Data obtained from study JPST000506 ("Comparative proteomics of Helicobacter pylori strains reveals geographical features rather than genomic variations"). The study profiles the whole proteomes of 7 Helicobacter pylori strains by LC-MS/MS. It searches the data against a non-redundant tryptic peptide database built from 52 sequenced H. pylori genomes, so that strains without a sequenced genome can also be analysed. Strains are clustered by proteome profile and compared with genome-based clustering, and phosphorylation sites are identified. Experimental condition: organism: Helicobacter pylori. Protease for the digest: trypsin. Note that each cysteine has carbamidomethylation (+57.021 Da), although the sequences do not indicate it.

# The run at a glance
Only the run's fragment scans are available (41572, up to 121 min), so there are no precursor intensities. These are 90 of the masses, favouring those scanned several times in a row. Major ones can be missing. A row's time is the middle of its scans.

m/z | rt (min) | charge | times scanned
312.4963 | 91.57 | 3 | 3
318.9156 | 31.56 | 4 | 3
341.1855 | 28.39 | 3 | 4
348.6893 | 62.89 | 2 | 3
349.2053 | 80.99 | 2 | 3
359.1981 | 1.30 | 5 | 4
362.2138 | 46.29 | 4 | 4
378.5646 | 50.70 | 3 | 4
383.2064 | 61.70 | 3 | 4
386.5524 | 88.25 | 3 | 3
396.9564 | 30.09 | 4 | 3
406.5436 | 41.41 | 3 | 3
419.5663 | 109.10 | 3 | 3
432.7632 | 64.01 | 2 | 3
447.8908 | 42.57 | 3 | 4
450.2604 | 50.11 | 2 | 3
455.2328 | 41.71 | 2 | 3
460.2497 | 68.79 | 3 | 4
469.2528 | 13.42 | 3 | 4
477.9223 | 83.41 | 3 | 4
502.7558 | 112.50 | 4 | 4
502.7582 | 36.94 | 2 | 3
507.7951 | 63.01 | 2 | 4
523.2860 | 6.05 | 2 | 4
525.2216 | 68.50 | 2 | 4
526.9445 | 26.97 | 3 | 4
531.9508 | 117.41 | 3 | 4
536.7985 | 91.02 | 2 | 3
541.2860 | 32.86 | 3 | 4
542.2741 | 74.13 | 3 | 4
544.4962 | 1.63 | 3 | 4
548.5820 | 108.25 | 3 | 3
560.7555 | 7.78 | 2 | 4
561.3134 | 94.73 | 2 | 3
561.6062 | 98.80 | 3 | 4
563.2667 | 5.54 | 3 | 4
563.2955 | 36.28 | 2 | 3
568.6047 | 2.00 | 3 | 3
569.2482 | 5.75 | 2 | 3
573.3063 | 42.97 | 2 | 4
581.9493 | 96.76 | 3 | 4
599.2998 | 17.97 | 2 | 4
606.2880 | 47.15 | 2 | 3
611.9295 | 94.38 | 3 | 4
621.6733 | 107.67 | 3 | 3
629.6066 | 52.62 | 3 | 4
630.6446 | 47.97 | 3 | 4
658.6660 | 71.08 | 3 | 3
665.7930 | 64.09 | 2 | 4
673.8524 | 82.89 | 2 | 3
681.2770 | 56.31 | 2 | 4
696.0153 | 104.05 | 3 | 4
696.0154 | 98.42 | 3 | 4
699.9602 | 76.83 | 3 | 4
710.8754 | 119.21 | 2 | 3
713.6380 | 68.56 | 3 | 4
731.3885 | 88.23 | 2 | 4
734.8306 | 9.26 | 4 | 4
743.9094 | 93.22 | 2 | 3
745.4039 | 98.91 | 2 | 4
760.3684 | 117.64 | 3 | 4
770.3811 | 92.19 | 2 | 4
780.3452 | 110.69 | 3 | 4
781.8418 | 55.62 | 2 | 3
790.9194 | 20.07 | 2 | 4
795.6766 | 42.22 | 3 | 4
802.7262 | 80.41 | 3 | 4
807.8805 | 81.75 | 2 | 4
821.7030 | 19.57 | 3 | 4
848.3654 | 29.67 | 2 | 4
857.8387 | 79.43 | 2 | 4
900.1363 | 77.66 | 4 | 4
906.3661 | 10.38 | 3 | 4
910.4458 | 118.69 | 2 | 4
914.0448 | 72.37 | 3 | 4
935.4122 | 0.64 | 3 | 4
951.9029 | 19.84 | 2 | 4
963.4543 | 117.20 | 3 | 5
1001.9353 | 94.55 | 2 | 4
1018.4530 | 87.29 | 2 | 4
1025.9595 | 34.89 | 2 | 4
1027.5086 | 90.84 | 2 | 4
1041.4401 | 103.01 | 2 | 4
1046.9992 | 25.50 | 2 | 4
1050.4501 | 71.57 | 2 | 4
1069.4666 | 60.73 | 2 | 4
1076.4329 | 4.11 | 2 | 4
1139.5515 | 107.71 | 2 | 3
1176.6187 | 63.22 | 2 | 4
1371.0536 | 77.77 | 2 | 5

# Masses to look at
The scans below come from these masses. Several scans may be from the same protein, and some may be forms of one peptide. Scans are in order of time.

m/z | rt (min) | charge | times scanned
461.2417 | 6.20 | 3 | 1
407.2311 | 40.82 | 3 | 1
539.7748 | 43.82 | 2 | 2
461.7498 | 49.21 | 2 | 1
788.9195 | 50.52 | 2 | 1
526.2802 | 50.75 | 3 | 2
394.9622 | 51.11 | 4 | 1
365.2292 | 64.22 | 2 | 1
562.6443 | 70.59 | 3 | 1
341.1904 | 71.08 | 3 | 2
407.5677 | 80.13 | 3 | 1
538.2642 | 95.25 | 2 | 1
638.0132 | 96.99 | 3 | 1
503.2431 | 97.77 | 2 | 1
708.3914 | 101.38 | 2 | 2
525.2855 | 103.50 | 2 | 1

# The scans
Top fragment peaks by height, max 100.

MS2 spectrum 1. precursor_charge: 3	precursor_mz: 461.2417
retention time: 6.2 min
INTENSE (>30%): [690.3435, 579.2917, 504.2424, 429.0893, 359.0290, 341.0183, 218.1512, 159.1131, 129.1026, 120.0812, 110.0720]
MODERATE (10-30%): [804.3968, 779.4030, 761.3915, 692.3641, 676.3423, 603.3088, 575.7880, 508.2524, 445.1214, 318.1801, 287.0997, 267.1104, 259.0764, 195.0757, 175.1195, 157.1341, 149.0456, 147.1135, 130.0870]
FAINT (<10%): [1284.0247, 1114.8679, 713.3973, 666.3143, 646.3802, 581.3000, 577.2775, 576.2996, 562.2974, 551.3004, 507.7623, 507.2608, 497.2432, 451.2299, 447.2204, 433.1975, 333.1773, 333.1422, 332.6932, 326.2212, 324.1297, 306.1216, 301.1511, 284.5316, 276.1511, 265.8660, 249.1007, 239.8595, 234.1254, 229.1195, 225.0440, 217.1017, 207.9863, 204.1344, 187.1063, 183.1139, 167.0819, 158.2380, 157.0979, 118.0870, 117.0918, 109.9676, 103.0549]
Interpretation: ALEHGAISVGNDAK
Assignment confidence: 0.99
Alternative assignments: -
From: Motility associated factor glycosyltransferase family protein (F7218_01795, A0A7K1NYX0)
Ions assigned:
110.07  immonium H
129.10  y1-H2O
130.09  y1-NH3
147.11  y1
157.13  a2
218.15  y2
287.10  int. GND
306.12  int. EHG-H2O
324.13  int. EHG
333.18  y3
447.22  y4
451.23  b4
504.24  y5
508.25  b5
579.29  b6
603.31  y6
690.34  y7
692.36  b7
761.39  b8-H2O
779.40  b8

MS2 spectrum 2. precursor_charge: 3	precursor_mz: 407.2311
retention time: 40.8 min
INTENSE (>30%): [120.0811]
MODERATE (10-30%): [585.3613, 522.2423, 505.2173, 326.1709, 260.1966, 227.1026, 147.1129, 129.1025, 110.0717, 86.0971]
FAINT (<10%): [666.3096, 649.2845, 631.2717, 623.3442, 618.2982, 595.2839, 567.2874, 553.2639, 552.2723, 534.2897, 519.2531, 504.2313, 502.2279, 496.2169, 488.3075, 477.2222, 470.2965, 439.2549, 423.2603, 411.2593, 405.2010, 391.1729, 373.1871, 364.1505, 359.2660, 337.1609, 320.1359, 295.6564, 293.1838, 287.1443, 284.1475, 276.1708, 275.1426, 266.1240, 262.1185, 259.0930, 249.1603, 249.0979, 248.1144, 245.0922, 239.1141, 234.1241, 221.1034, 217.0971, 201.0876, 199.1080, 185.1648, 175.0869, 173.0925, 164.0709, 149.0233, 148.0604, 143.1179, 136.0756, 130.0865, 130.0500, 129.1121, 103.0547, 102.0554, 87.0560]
Interpretation: QHAANLPEVIK
Assignment confidence: 0.99
Alternative assignments: -
From: Motility associated factor glycosyltransferase family protein (F7218_01795, A0A7K1NYX0)
Ions assigned:
86.10  immonium L/I
87.06  immonium N
102.06  immonium E
110.07  immonium H
129.10  y1-H2O
130.09  y1-NH3
147.11  y1
248.11  b2-H2O
249.10  b2-NH3
260.20  y2
266.12  b2
293.18  y5 2+
320.14  b3-NH3
326.17  int. PEV
337.16  b3
359.27  y3
391.17  b4-NH3
439.25  int. LPEV
470.30  y4-H2O
488.31  y4
504.23  b5-H2O
505.22  b5-NH3
522.24  b5
585.36  y5
618.30  b6-NH3

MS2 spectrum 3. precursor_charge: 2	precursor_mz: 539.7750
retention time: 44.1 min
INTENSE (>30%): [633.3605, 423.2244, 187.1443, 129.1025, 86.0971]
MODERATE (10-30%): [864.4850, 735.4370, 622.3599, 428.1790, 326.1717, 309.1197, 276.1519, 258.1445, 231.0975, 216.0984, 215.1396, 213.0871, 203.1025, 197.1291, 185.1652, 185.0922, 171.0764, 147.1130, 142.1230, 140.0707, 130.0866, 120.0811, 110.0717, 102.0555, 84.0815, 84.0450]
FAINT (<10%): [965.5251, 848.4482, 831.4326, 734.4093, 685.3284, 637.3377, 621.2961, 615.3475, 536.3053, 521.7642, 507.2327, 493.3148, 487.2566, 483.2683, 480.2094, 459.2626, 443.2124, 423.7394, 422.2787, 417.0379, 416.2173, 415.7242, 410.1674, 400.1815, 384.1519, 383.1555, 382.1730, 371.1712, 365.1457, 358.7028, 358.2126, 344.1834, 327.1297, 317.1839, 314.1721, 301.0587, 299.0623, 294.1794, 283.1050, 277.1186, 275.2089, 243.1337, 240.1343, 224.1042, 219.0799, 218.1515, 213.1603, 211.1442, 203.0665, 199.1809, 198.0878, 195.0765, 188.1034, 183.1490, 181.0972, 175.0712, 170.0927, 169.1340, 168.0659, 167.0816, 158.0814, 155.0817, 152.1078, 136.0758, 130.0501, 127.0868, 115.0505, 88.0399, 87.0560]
Interpretation: ETNTPLFEK
Assignment confidence: 0.99
Alternative assignments: -
From: Motility associated factor glycosyltransferase family protein (F7218_01795, A0A7K1NYX0)
Ions assigned:
84.05  immonium E-H2O
84.08  immonium K-NH3
86.10  immonium L/I
87.06  immonium N
102.06  a1
120.08  immonium F
129.10  y1-H2O
130.09  y1-NH3
147.11  y1
183.15  int. PL-CO
188.10  int. TN-CO
198.09  int. TN-H2O
203.10  a2
211.14  int. PL
213.09  b2-H2O
216.10  int. TN
231.10  b2
258.14  y2-H2O
276.15  y2
277.12  int. FE
317.18  y5 2+
327.13  b3-H2O
358.21  int. PLF
358.70  y6-H2O 2+
415.72  y7-H2O 2+
416.22  y7-NH3 2+
423.22  y3
428.18  b4-H2O
459.26  int. TPLF
487.26  int. PLFE
536.31  y4
615.35  y5-H2O
633.36  y5
734.41  y6
831.43  y7-NH3
848.45  y7
Probably mixed in: ITEIEAFKK/2 at m/z 539.81, with b2 215.14, y2 275.21, b3 344.18, y3 422.28, y4 493.31, y5 622.36, y6 735.44, y7 864.49, y8 965.53

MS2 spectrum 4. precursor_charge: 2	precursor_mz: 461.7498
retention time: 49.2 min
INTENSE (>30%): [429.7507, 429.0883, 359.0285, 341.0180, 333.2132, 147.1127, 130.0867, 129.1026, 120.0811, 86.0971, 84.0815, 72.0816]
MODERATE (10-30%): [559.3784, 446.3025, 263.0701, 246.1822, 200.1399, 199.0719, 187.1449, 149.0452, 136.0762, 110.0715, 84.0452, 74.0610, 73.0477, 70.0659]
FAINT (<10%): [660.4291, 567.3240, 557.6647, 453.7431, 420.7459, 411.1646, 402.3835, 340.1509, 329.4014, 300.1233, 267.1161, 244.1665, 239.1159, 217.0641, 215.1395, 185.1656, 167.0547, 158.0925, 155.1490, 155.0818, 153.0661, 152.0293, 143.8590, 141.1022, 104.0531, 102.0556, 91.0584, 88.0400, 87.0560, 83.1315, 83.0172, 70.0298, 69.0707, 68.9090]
Interpretation: M(+15.99)DTILSVK
Assignment confidence: 0.99
Alternative assignments: -
From: 23S rRNA (Guanosine(2251)-2'-O)-methyltransferase RlmB (rlmB, A0AAE7P4K0)
Ions assigned:
72.08  immonium V
74.06  immonium T
84.08  immonium K-NH3
86.10  immonium L/I
88.04  immonium D
104.05  immonium M
129.10  y1-H2O
130.09  y1-NH3
147.11  y1
199.07  b2-CH4SO
215.14  y4-NH3 2+
246.18  y2
263.07  b2
333.21  y3
429.75  p-CH4SO 2+
446.30  y4
559.38  y5
660.43  y6

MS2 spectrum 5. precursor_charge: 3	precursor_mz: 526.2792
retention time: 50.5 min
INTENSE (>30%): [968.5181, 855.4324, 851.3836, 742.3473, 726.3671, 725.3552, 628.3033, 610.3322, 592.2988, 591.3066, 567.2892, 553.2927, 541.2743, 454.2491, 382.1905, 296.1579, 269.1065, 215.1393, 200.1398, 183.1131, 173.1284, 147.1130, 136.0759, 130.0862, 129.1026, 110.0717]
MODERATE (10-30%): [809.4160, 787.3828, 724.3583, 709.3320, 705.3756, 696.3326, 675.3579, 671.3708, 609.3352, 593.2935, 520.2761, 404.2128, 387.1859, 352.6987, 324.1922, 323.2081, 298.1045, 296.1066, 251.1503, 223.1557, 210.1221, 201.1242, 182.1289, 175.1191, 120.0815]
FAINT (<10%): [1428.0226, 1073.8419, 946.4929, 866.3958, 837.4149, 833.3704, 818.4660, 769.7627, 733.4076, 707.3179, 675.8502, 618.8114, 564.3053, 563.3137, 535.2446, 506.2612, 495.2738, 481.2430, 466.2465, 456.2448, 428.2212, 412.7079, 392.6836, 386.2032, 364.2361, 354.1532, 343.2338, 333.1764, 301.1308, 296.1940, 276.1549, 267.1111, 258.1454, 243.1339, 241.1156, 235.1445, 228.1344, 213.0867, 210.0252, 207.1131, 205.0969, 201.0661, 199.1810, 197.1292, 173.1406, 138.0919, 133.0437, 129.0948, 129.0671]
Interpretation: QVIMHILNSHQEK
Assignment confidence: 0.50
Alternative assignments: QVIMHLLNSHQEK 0.50
I/L variants: identical fragment masses.
From: 23S rRNA (Guanosine(2251)-2'-O)-methyltransferase RlmB (rlmB, A0AAE7P4K0)
Ions assigned under the best match:
110.07  immonium H
129.10  y1-H2O
130.09  y1-NH3
147.11  y1
200.14  a2
210.12  b2-H2O
223.16  int. HI-CO
228.13  b2
251.15  int. HI
258.15  y2-H2O
269.11  int. MH
276.15  y2
296.16  b5-H2O 2+
323.21  b3-H2O
324.19  b3-NH3
352.70  b6-H2O 2+
364.24  int. HIL
382.19  int. IMH
386.20  y3-H2O
387.19  y3-NH3
404.21  y3
428.22  y7 2+
454.25  b4-H2O
495.27  int. IMHI
520.28  p-H2O 3+
541.27  y4
553.29  y9 2+
591.31  b5-H2O
592.30  b5-NH3
618.81  y10 2+
628.30  y5
675.36  y11 2+
705.38  b6-NH3
742.35  y6
818.47  b7-NH3
837.41  y7-H2O
855.43  y7
968.52  y8

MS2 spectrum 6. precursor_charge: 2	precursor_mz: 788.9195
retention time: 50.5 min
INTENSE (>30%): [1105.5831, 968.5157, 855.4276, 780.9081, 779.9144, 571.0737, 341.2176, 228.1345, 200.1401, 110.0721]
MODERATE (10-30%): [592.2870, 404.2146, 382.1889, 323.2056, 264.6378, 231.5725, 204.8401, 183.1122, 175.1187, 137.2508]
Interpretation: QVIMHILNSHQEK
Assignment confidence: 0.50
Alternative assignments: QVIMHLLNSHQEK 0.50
I/L variants: identical fragment masses.
From: 23S rRNA (Guanosine(2251)-2'-O)-methyltransferase RlmB (rlmB, A0AAE7P4K0)
Ions assigned under the best match:
110.07  immonium H
200.14  a2
228.13  b2
323.21  b3-H2O
341.22  b3
382.19  int. IMH
404.21  y3
592.29  b5-NH3
779.91  p-H2O 2+
855.43  y7
968.52  y8
1105.58  y9

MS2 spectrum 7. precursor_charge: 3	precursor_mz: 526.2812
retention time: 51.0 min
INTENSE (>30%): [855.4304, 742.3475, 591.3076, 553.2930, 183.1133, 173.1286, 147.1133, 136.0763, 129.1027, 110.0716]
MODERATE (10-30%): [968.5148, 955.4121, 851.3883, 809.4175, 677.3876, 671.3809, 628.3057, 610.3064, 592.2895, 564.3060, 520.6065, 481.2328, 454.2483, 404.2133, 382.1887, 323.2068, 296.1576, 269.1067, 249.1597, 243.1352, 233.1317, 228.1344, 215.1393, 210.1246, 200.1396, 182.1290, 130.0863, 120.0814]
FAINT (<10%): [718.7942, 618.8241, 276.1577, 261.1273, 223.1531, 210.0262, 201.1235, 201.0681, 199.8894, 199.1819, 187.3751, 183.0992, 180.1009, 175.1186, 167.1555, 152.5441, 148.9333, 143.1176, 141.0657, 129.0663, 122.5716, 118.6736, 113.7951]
Interpretation: QVIMHILNSHQEK
Assignment confidence: 0.50
Alternative assignments: QVIMHLLNSHQEK 0.50
I/L variants: identical fragment masses.
From: 23S rRNA (Guanosine(2251)-2'-O)-methyltransferase RlmB (rlmB, A0AAE7P4K0)
Ions assigned under the best match:
110.07  immonium H
129.10  y1-H2O
130.09  y1-NH3
147.11  y1
200.14  a2
210.12  b2-H2O
228.13  b2
269.11  int. MH
276.16  y2
296.16  b5-H2O 2+
323.21  b3-H2O
382.19  int. IMH
404.21  y3
454.25  b4-H2O
520.61  p-NH3 3+
553.29  y9 2+
591.31  b5-H2O
592.29  b5-NH3
628.31  y5
742.35  y6
855.43  y7
968.51  y8

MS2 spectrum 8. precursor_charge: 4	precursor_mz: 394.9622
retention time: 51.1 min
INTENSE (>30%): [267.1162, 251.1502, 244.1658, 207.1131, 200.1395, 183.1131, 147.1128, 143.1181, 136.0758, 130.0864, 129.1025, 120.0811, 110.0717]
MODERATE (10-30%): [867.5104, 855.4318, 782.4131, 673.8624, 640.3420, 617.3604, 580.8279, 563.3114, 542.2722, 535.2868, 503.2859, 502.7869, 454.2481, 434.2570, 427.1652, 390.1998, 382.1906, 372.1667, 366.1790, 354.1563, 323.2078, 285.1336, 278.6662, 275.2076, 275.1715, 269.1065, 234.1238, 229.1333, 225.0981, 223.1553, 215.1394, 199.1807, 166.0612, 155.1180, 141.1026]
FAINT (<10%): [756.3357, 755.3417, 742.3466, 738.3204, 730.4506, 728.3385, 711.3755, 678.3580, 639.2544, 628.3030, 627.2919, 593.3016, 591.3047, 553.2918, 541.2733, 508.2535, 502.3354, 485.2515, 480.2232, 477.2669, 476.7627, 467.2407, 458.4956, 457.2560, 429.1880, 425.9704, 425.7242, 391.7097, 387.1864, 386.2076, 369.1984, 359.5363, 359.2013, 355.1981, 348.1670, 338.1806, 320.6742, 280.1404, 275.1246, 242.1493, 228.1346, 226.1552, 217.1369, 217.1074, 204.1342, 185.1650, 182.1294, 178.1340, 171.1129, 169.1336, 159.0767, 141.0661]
Interpretation: QVIMHILNSHQEK
Assignment confidence: 0.50
Alternative assignments: QVIMHLLNSHQEK 0.50
I/L variants: identical fragment masses.
From: 23S rRNA (Guanosine(2251)-2'-O)-methyltransferase RlmB (rlmB, A0AAE7P4K0)
Ions assigned under the best match:
110.07  immonium H
129.10  y1-H2O
130.09  y1-NH3
147.11  y1
200.14  a2
228.13  b2
323.21  b3-H2O
338.18  y11 4+
369.20  y9 3+
382.19  int. IMH
386.21  y3-H2O
387.19  y3-NH3
454.25  b4-H2O
541.27  y4
553.29  y9 2+
591.30  b5-H2O
628.30  y5
742.35  y6
855.43  y7
Probably mixed in: NIGIAAHIDAGK/3 at m/z 393.89, with y2 204.13, y3 275.17, y4 390.20, y5 503.29, y6 640.34, y7 711.38, y8 782.41

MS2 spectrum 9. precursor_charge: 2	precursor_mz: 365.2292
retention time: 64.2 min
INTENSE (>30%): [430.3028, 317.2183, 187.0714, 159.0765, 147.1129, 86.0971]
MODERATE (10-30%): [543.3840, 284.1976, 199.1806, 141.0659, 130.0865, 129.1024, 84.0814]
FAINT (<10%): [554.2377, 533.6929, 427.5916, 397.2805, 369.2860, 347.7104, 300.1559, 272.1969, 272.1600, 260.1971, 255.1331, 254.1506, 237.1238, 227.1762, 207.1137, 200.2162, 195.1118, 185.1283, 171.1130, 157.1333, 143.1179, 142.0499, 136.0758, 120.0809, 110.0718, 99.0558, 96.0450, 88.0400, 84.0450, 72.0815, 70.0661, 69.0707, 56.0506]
Interpretation: DALIGIK
Assignment confidence: 0.95
Alternative assignments: -
From: Motility associated factor glycosyltransferase family protein (F7218_01795, A0A7K1NYX0)
Ions assigned:
84.08  immonium K-NH3
86.10  immonium L/I
88.04  a1
129.10  y1-H2O
130.09  y1-NH3
143.12  int. IG-CO
147.11  y1
157.13  int. AL-CO
159.08  a2
171.11  int. IG
185.13  int. AL
187.07  b2
199.18  int. LI-CO
227.18  int. LI
260.20  y2
272.16  a3
272.20  y5 2+
284.20  int. LIG
300.16  b3
317.22  y3
397.28  int. LIGI
430.30  y4
543.38  y5

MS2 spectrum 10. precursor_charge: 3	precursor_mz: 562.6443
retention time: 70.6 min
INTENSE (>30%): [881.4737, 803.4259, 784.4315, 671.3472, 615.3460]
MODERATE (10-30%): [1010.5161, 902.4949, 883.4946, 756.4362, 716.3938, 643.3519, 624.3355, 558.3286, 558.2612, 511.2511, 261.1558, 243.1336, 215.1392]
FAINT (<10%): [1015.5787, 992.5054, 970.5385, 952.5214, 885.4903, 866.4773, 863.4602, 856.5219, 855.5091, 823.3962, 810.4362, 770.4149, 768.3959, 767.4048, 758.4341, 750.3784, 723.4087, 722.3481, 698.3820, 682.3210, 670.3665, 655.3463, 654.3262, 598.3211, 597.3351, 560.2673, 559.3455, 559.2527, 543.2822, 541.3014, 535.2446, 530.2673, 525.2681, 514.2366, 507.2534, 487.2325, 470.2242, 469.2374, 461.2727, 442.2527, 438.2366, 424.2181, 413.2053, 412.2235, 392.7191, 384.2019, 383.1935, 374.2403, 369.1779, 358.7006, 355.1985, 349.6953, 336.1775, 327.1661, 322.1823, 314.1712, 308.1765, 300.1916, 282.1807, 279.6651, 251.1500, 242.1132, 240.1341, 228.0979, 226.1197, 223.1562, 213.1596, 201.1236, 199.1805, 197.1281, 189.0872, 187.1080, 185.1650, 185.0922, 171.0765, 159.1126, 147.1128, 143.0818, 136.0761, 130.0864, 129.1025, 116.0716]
Interpretation: NRDTAIIVSTGPSLNK
Assignment confidence: 0.99
Alternative assignments: -
From: Motility associated factor glycosyltransferase family protein (F7218_01795, A0A7K1NYX0)
Ions assigned:
129.10  y1-H2O
130.09  y1-NH3
147.11  y1
159.11  int. VS-CO
171.08  int. ST-H2O
185.09  int. PS
185.17  int. IV-CO
187.11  int. VS
189.09  int. ST
201.12  int. SL
213.16  int. IV
242.11  int. GPS
261.16  y2
279.67  y5 2+
282.18  int. IVS-H2O
300.19  int. IVS
308.18  y6 2+
336.18  b6 2+
349.70  y7-H2O 2+
355.20  int. GPSL
358.70  y7 2+
374.24  y3
384.20  b7-NH3 2+
392.72  b7 2+
442.25  b8 2+
461.27  y4
530.27  a5
541.30  y5-NH3
558.26  b5
558.33  y5
597.34  y6-H2O
598.32  y6-NH3
615.35  y6
643.35  a6
654.33  b6-NH3
671.35  b6
698.38  y7-H2O
716.39  y7
756.44  a7
767.40  b7-NH3
770.41  b15 2+
784.43  b7
803.43  y8
855.51  a8
866.48  b8-NH3
883.49  b8
902.49  y9
952.52  b9-H2O
970.54  b9
1015.58  y10
Probably mixed in: IEASVLSYNK/2 at m/z 562.30, with b2 243.13, b3 314.17, y3 424.22, y4 511.25, y5 624.34, y6 723.41, y7 810.44, y8 881.47, y9 1010.52

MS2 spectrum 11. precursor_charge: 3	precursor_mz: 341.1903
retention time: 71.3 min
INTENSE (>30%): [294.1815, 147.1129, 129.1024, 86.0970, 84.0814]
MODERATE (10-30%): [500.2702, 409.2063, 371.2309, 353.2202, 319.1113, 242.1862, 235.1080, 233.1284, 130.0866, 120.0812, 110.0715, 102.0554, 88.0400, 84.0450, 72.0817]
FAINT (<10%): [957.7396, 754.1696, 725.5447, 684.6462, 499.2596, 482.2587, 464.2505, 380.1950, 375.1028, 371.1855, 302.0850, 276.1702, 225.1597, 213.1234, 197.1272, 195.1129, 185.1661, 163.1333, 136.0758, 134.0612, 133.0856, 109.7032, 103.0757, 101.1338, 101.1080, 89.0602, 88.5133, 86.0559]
Interpretation: KLEELDFK
Assignment confidence: 0.99
Alternative assignments: -
From: Motility associated factor glycosyltransferase family protein (F7218_01795, A0A7K1NYX0)
Ions assigned:
84.05  immonium E-H2O
84.08  immonium K-NH3
86.10  immonium L/I
88.04  immonium D
101.11  a1
102.06  immonium E
120.08  immonium F
129.10  y1-H2O
130.09  y1-NH3
147.11  y1
225.16  b2-NH3
242.19  b2
276.17  y2-H2O
294.18  y2
353.22  b3-H2O
371.23  b3
409.21  y3
482.26  b4-H2O
500.27  b4

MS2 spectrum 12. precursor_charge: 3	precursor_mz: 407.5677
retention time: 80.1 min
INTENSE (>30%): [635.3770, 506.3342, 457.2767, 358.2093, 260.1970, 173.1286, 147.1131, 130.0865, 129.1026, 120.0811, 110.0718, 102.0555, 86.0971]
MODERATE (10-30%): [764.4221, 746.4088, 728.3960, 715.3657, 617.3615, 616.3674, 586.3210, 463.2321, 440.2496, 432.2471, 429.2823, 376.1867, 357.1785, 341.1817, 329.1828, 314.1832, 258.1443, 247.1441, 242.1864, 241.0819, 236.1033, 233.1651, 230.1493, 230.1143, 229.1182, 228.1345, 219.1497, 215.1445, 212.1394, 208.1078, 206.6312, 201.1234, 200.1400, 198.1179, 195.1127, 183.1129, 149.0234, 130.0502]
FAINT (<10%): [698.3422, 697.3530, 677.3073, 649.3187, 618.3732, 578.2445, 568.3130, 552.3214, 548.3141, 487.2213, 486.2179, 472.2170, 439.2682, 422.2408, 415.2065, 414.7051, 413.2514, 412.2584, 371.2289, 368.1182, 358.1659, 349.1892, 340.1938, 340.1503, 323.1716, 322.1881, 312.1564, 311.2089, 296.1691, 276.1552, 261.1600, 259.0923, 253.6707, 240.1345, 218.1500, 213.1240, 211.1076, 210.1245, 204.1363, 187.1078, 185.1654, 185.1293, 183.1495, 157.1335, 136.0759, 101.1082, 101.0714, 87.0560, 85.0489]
Interpretation: KTQVEEVFLK
Assignment confidence: 0.99
Alternative assignments: -
From: Motility associated factor glycosyltransferase family protein (F7218_01795, A0A7K1NYX0)
Ions assigned:
86.10  immonium L/I
101.07  immonium Q
101.11  a1
102.06  immonium E
120.08  immonium F
129.10  y1-H2O
130.09  y1-NH3
147.11  y1
200.14  int. QV-CO
201.12  int. VE-CO
204.14  y3 2+
211.11  int. VE-H2O
212.14  b2-H2O
213.12  b2-NH3
219.15  int. VF-CO
228.13  int. QV
229.12  int. VE
230.11  int. TQ
230.15  b2
233.17  int. FL-CO
241.08  int. EE-H2O
242.19  y2-H2O
247.14  int. VF
253.67  y4 2+
259.09  int. EE
260.20  y2
261.16  int. FL
329.18  int. TQV
341.18  b3-NH3
357.18  int. QVE
358.21  b3
376.19  int. EVF
429.28  a4
432.25  y7 2+
439.27  b4-H2O
440.25  b4-NH3
457.28  b4
486.22  int. QVEE
506.33  y4
568.31  b5-H2O
586.32  b5
617.36  y5-H2O
635.38  y5
697.35  b6-H2O
698.34  b6-NH3
715.37  b6
746.41  y6-H2O
764.42  y6

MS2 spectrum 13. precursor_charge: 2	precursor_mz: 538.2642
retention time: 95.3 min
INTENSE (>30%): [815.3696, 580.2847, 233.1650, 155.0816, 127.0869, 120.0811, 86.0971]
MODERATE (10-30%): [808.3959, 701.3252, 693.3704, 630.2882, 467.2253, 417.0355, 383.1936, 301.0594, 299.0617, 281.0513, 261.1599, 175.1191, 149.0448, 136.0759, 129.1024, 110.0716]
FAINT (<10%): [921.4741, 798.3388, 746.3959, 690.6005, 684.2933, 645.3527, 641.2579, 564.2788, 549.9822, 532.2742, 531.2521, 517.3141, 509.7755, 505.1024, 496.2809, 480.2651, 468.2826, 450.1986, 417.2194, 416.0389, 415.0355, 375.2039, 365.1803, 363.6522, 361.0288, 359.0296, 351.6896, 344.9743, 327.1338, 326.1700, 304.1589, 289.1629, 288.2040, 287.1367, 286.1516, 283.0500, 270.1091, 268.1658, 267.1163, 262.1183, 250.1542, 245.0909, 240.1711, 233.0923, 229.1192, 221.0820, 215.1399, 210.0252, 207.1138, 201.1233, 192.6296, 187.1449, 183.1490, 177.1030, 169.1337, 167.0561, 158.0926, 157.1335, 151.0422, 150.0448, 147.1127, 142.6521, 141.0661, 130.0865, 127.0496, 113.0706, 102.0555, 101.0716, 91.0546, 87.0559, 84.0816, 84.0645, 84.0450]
Interpretation: LFNAYYER
Assignment confidence: 0.50
Alternative assignments: IFNAYYER 0.50
I/L variants: identical fragment masses.
From: Motility associated factor glycosyltransferase family protein (F7218_01795, A0A7K1NYX0)
Ions assigned under the best match:
84.05  immonium E-H2O
86.10  immonium L/I
87.06  immonium N
102.06  immonium E
120.08  immonium F
136.08  immonium Y
158.09  y1-NH3
175.12  y1
233.17  a2
261.16  b2
262.12  int. FN
286.15  y2-H2O
287.14  y2-NH3
304.16  y2
327.13  int. YY
375.20  b3
450.20  y3-NH3
467.23  y3
630.29  y4
684.29  y5-NH3
701.33  y5
798.34  y6-NH3
815.37  y6
Probably mixed in: GPLDIYQNR/2 at m/z 538.28, with b2 155.08, b3 268.17, y2 289.16, b4 383.19, y3 417.22, y4 580.28, y5 693.37, y6 808.40, y7 921.47

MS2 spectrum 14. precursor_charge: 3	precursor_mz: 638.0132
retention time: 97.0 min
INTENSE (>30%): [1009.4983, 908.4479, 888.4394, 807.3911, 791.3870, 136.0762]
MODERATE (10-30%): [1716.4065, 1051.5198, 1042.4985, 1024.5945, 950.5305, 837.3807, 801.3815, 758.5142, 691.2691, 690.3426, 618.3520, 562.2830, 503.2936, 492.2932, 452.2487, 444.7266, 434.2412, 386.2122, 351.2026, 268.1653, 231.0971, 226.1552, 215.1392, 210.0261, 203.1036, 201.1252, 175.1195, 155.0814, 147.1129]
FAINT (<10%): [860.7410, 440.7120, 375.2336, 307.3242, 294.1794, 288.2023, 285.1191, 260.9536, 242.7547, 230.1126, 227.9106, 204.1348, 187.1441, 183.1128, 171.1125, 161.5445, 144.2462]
Interpretation: PKPPINLTYPTQSEQAK
Assignment confidence: 0.90
Alternative assignments: -
From: Motility associated factor glycosyltransferase family protein (F7218_01795, A0A7K1NYX0)
Ions assigned:
136.08  immonium Y
147.11  y1
201.13  y2-NH3
226.16  b2
444.73  y8 2+
562.28  y5
690.34  y6
791.39  y7
888.44  y8
1024.59  b9
1051.52  y9

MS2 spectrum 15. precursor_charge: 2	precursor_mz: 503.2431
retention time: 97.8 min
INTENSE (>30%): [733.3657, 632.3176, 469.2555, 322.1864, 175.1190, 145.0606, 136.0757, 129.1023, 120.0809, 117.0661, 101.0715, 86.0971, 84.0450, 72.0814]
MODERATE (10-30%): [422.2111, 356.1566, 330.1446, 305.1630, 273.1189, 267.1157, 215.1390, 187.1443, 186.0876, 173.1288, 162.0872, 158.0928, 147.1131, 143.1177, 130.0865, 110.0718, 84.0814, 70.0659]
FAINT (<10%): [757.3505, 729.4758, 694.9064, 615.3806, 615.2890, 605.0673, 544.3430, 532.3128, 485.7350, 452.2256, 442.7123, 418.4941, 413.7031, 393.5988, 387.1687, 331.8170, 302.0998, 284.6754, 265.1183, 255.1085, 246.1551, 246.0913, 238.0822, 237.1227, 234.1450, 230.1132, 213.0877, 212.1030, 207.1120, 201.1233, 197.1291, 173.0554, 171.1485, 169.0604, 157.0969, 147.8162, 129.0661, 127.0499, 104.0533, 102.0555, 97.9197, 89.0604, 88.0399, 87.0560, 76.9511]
Interpretation: SGQTYFFR
Assignment confidence: 0.99
Alternative assignments: -
From: Outer membrane beta-barrel protein HofD (hofD, A0A518YFP5)
Ions assigned:
84.05  immonium Q-NH3
101.07  immonium Q
117.07  a2
120.08  immonium F
127.05  b2-H2O
136.08  immonium Y
145.06  b2
158.09  y1-NH3
175.12  y1
186.09  int. GQ
212.10  int. QT-H2O
230.11  int. QT
237.12  int. TY-CO
255.11  b3-H2O
265.12  int. TY
273.12  b3
305.16  y2-NH3
322.19  y2
356.16  b4-H2O
422.21  y6-H2O 2+
452.23  y3-NH3
469.26  y3
615.29  y4-NH3
632.32  y4
733.37  y5

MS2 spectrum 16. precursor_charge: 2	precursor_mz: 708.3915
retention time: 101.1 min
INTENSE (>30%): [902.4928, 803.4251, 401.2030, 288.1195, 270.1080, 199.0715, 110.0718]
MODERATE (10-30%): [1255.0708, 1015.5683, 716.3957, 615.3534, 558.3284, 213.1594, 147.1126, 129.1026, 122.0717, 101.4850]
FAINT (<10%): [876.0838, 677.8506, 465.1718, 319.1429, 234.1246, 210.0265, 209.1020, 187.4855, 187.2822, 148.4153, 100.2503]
Against scan 10, the neutral mass is about 270.14 Da lighter. Shared peaks include that scan's y1, y5, y6, y7, y8, y9 and y10. Shifted by that mass: that scan's b5 to 288.12 (b3 here), b6 to 401.20 (b4 here).
Interpretation: DTAIIVSTGPSLNK
Assignment confidence: 0.99
Alternative assignments: -
From: Motility associated factor glycosyltransferase family protein (F7218_01795, A0A7K1NYX0)
Ions assigned:
129.10  y1-H2O
147.11  y1
199.07  b2-H2O
213.16  int. IV
270.11  b3-H2O
288.12  b3
401.20  b4
558.33  y5
615.35  y6
716.40  y7
803.43  y8
902.49  y9
1015.57  y10

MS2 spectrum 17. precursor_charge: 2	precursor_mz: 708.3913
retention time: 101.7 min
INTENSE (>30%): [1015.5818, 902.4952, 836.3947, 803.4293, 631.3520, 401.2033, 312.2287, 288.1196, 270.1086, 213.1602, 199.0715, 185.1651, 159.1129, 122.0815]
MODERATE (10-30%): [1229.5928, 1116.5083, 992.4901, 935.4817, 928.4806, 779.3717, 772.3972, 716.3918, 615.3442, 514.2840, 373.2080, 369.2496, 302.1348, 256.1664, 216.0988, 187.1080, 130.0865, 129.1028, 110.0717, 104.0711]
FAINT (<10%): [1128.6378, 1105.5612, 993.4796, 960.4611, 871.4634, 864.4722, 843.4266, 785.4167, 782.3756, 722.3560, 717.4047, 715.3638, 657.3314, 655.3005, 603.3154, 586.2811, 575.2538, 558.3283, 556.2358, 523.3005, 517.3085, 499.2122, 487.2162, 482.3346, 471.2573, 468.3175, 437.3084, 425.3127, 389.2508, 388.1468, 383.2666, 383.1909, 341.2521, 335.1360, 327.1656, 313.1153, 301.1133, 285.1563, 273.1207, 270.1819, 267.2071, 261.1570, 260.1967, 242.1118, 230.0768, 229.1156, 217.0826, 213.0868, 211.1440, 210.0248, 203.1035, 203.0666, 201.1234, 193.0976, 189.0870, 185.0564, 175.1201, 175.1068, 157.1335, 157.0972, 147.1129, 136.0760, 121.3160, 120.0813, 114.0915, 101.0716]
The same precursor as scan 16. The peaks in common include scan 16's b4, y1, y5, y6, y7, y8, y9 and y10.
Interpretation: DTAIIVSTGPSLNK
Assignment confidence: 0.99
Alternative assignments: -
From: Motility associated factor glycosyltransferase family protein (F7218_01795, A0A7K1NYX0)
Ions assigned:
129.10  y1-H2O
130.09  y1-NH3
147.11  y1
189.09  a2
199.07  b2-H2O
217.08  b2
242.11  int. GPS
261.16  y2
270.11  b3-H2O
288.12  b3
373.21  a4
383.19  b4-H2O
401.20  b4
514.28  b5
558.33  y5
615.34  y6
716.39  y7
785.42  y8-H2O
803.43  y8
902.50  y9
1015.58  y10
Probably mixed in: IVVIGVGGGGSNM(+15.99)IK/2 at m/z 708.90, with b2 213.16, y2 260.20, b3 312.23, b4 425.31, b5 482.33, y7 722.36, y8 779.37, y9 836.39, y11 992.49

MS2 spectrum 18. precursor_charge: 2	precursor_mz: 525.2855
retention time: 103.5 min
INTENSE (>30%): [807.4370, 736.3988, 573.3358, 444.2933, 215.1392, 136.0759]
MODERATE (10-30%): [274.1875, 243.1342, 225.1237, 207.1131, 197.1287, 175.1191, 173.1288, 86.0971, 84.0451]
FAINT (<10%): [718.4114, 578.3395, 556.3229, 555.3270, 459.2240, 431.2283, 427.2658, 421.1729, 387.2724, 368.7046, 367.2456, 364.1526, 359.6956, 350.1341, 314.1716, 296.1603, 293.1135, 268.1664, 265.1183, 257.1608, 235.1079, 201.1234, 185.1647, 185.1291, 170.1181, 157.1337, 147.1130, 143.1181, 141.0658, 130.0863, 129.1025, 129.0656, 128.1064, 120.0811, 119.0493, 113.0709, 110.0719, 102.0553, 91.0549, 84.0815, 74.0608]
Interpretation: ELAYEGIVR
Assignment confidence: 0.99
Alternative assignments: -
From: 23S rRNA (Guanosine(2251)-2'-O)-methyltransferase RlmB (rlmB, A0AAE7P4K0)
Ions assigned:
84.05  immonium E-H2O
86.10  immonium L/I
102.06  a1
136.08  immonium Y
157.13  int. LA-CO
175.12  y1
185.13  int. LA
207.11  int. AY-CO
215.14  a2
225.12  b2-H2O
235.11  int. AY
243.13  b2
257.16  y2-NH3
265.12  int. YE-CO
274.19  y2
293.11  int. YE
296.16  b3-H2O
314.17  b3
350.13  int. YEG
359.70  y6-H2O 2+
364.15  int. AYE
368.70  y6 2+
387.27  y3
421.17  int. AYEG
427.27  y4-NH3
444.29  y4
459.22  b4-H2O
555.33  y5-H2O
573.34  y5
736.40  y6
807.44  y7

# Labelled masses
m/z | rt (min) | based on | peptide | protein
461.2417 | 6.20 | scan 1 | ALEHGAISVGNDAK | Motility associated factor glycosyltransferase family protein (A0A7K1NYX0)
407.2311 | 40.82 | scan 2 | QHAANLPEVIK | Motility associated factor glycosyltransferase family protein (A0A7K1NYX0)
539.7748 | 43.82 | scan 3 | ETNTPLFEK | Motility associated factor glycosyltransferase family protein (A0A7K1NYX0)
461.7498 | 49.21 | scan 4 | M(+15.99)DTILSVK | rlmB
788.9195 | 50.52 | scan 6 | QVIMHILNSHQEK (I or L uncertain) | rlmB
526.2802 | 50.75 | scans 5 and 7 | QVIMHILNSHQEK (I or L uncertain) | rlmB
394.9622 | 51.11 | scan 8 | QVIMHILNSHQEK (I or L uncertain) | rlmB
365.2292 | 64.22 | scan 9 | DALIGIK | Motility associated factor glycosyltransferase family protein (A0A7K1NYX0)
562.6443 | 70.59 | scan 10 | NRDTAIIVSTGPSLNK | Motility associated factor glycosyltransferase family protein (A0A7K1NYX0)
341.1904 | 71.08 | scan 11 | KLEELDFK | Motility associated factor glycosyltransferase family protein (A0A7K1NYX0)
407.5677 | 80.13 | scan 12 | KTQVEEVFLK | Motility associated factor glycosyltransferase family protein (A0A7K1NYX0)
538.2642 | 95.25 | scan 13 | LFNAYYER (I or L uncertain) | Motility associated factor glycosyltransferase family protein (A0A7K1NYX0)
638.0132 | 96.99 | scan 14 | PKPPINLTYPTQSEQAK | Motility associated factor glycosyltransferase family protein (A0A7K1NYX0)
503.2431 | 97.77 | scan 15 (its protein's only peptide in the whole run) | SGQTYFFR | hofD (rests on one peptide)
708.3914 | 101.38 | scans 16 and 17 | DTAIIVSTGPSLNK | Motility associated factor glycosyltransferase family protein (A0A7K1NYX0)
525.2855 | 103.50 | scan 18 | ELAYEGIVR | rlmB

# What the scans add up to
- Scans 1, 2, 3, 9, 10, 11, 12, 13, 14, 16 and 17: 10 peptides of Motility associated factor glycosyltransferase family protein (F7218_01795, A0A7K1NYX0). These scans cover residues 49-57, 164-171, 186-217, 230-245, 470-486, 506-515 and 531-538 of its 628 residues.
- Scans 4, 5, 6, 7, 8 and 18: 3 peptides of 23S rRNA (Guanosine(2251)-2'-O)-methyltransferase RlmB (rlmB, A0AAE7P4K0). These scans cover residues 9-21, 121-129 and 198-205 of its 227 residues.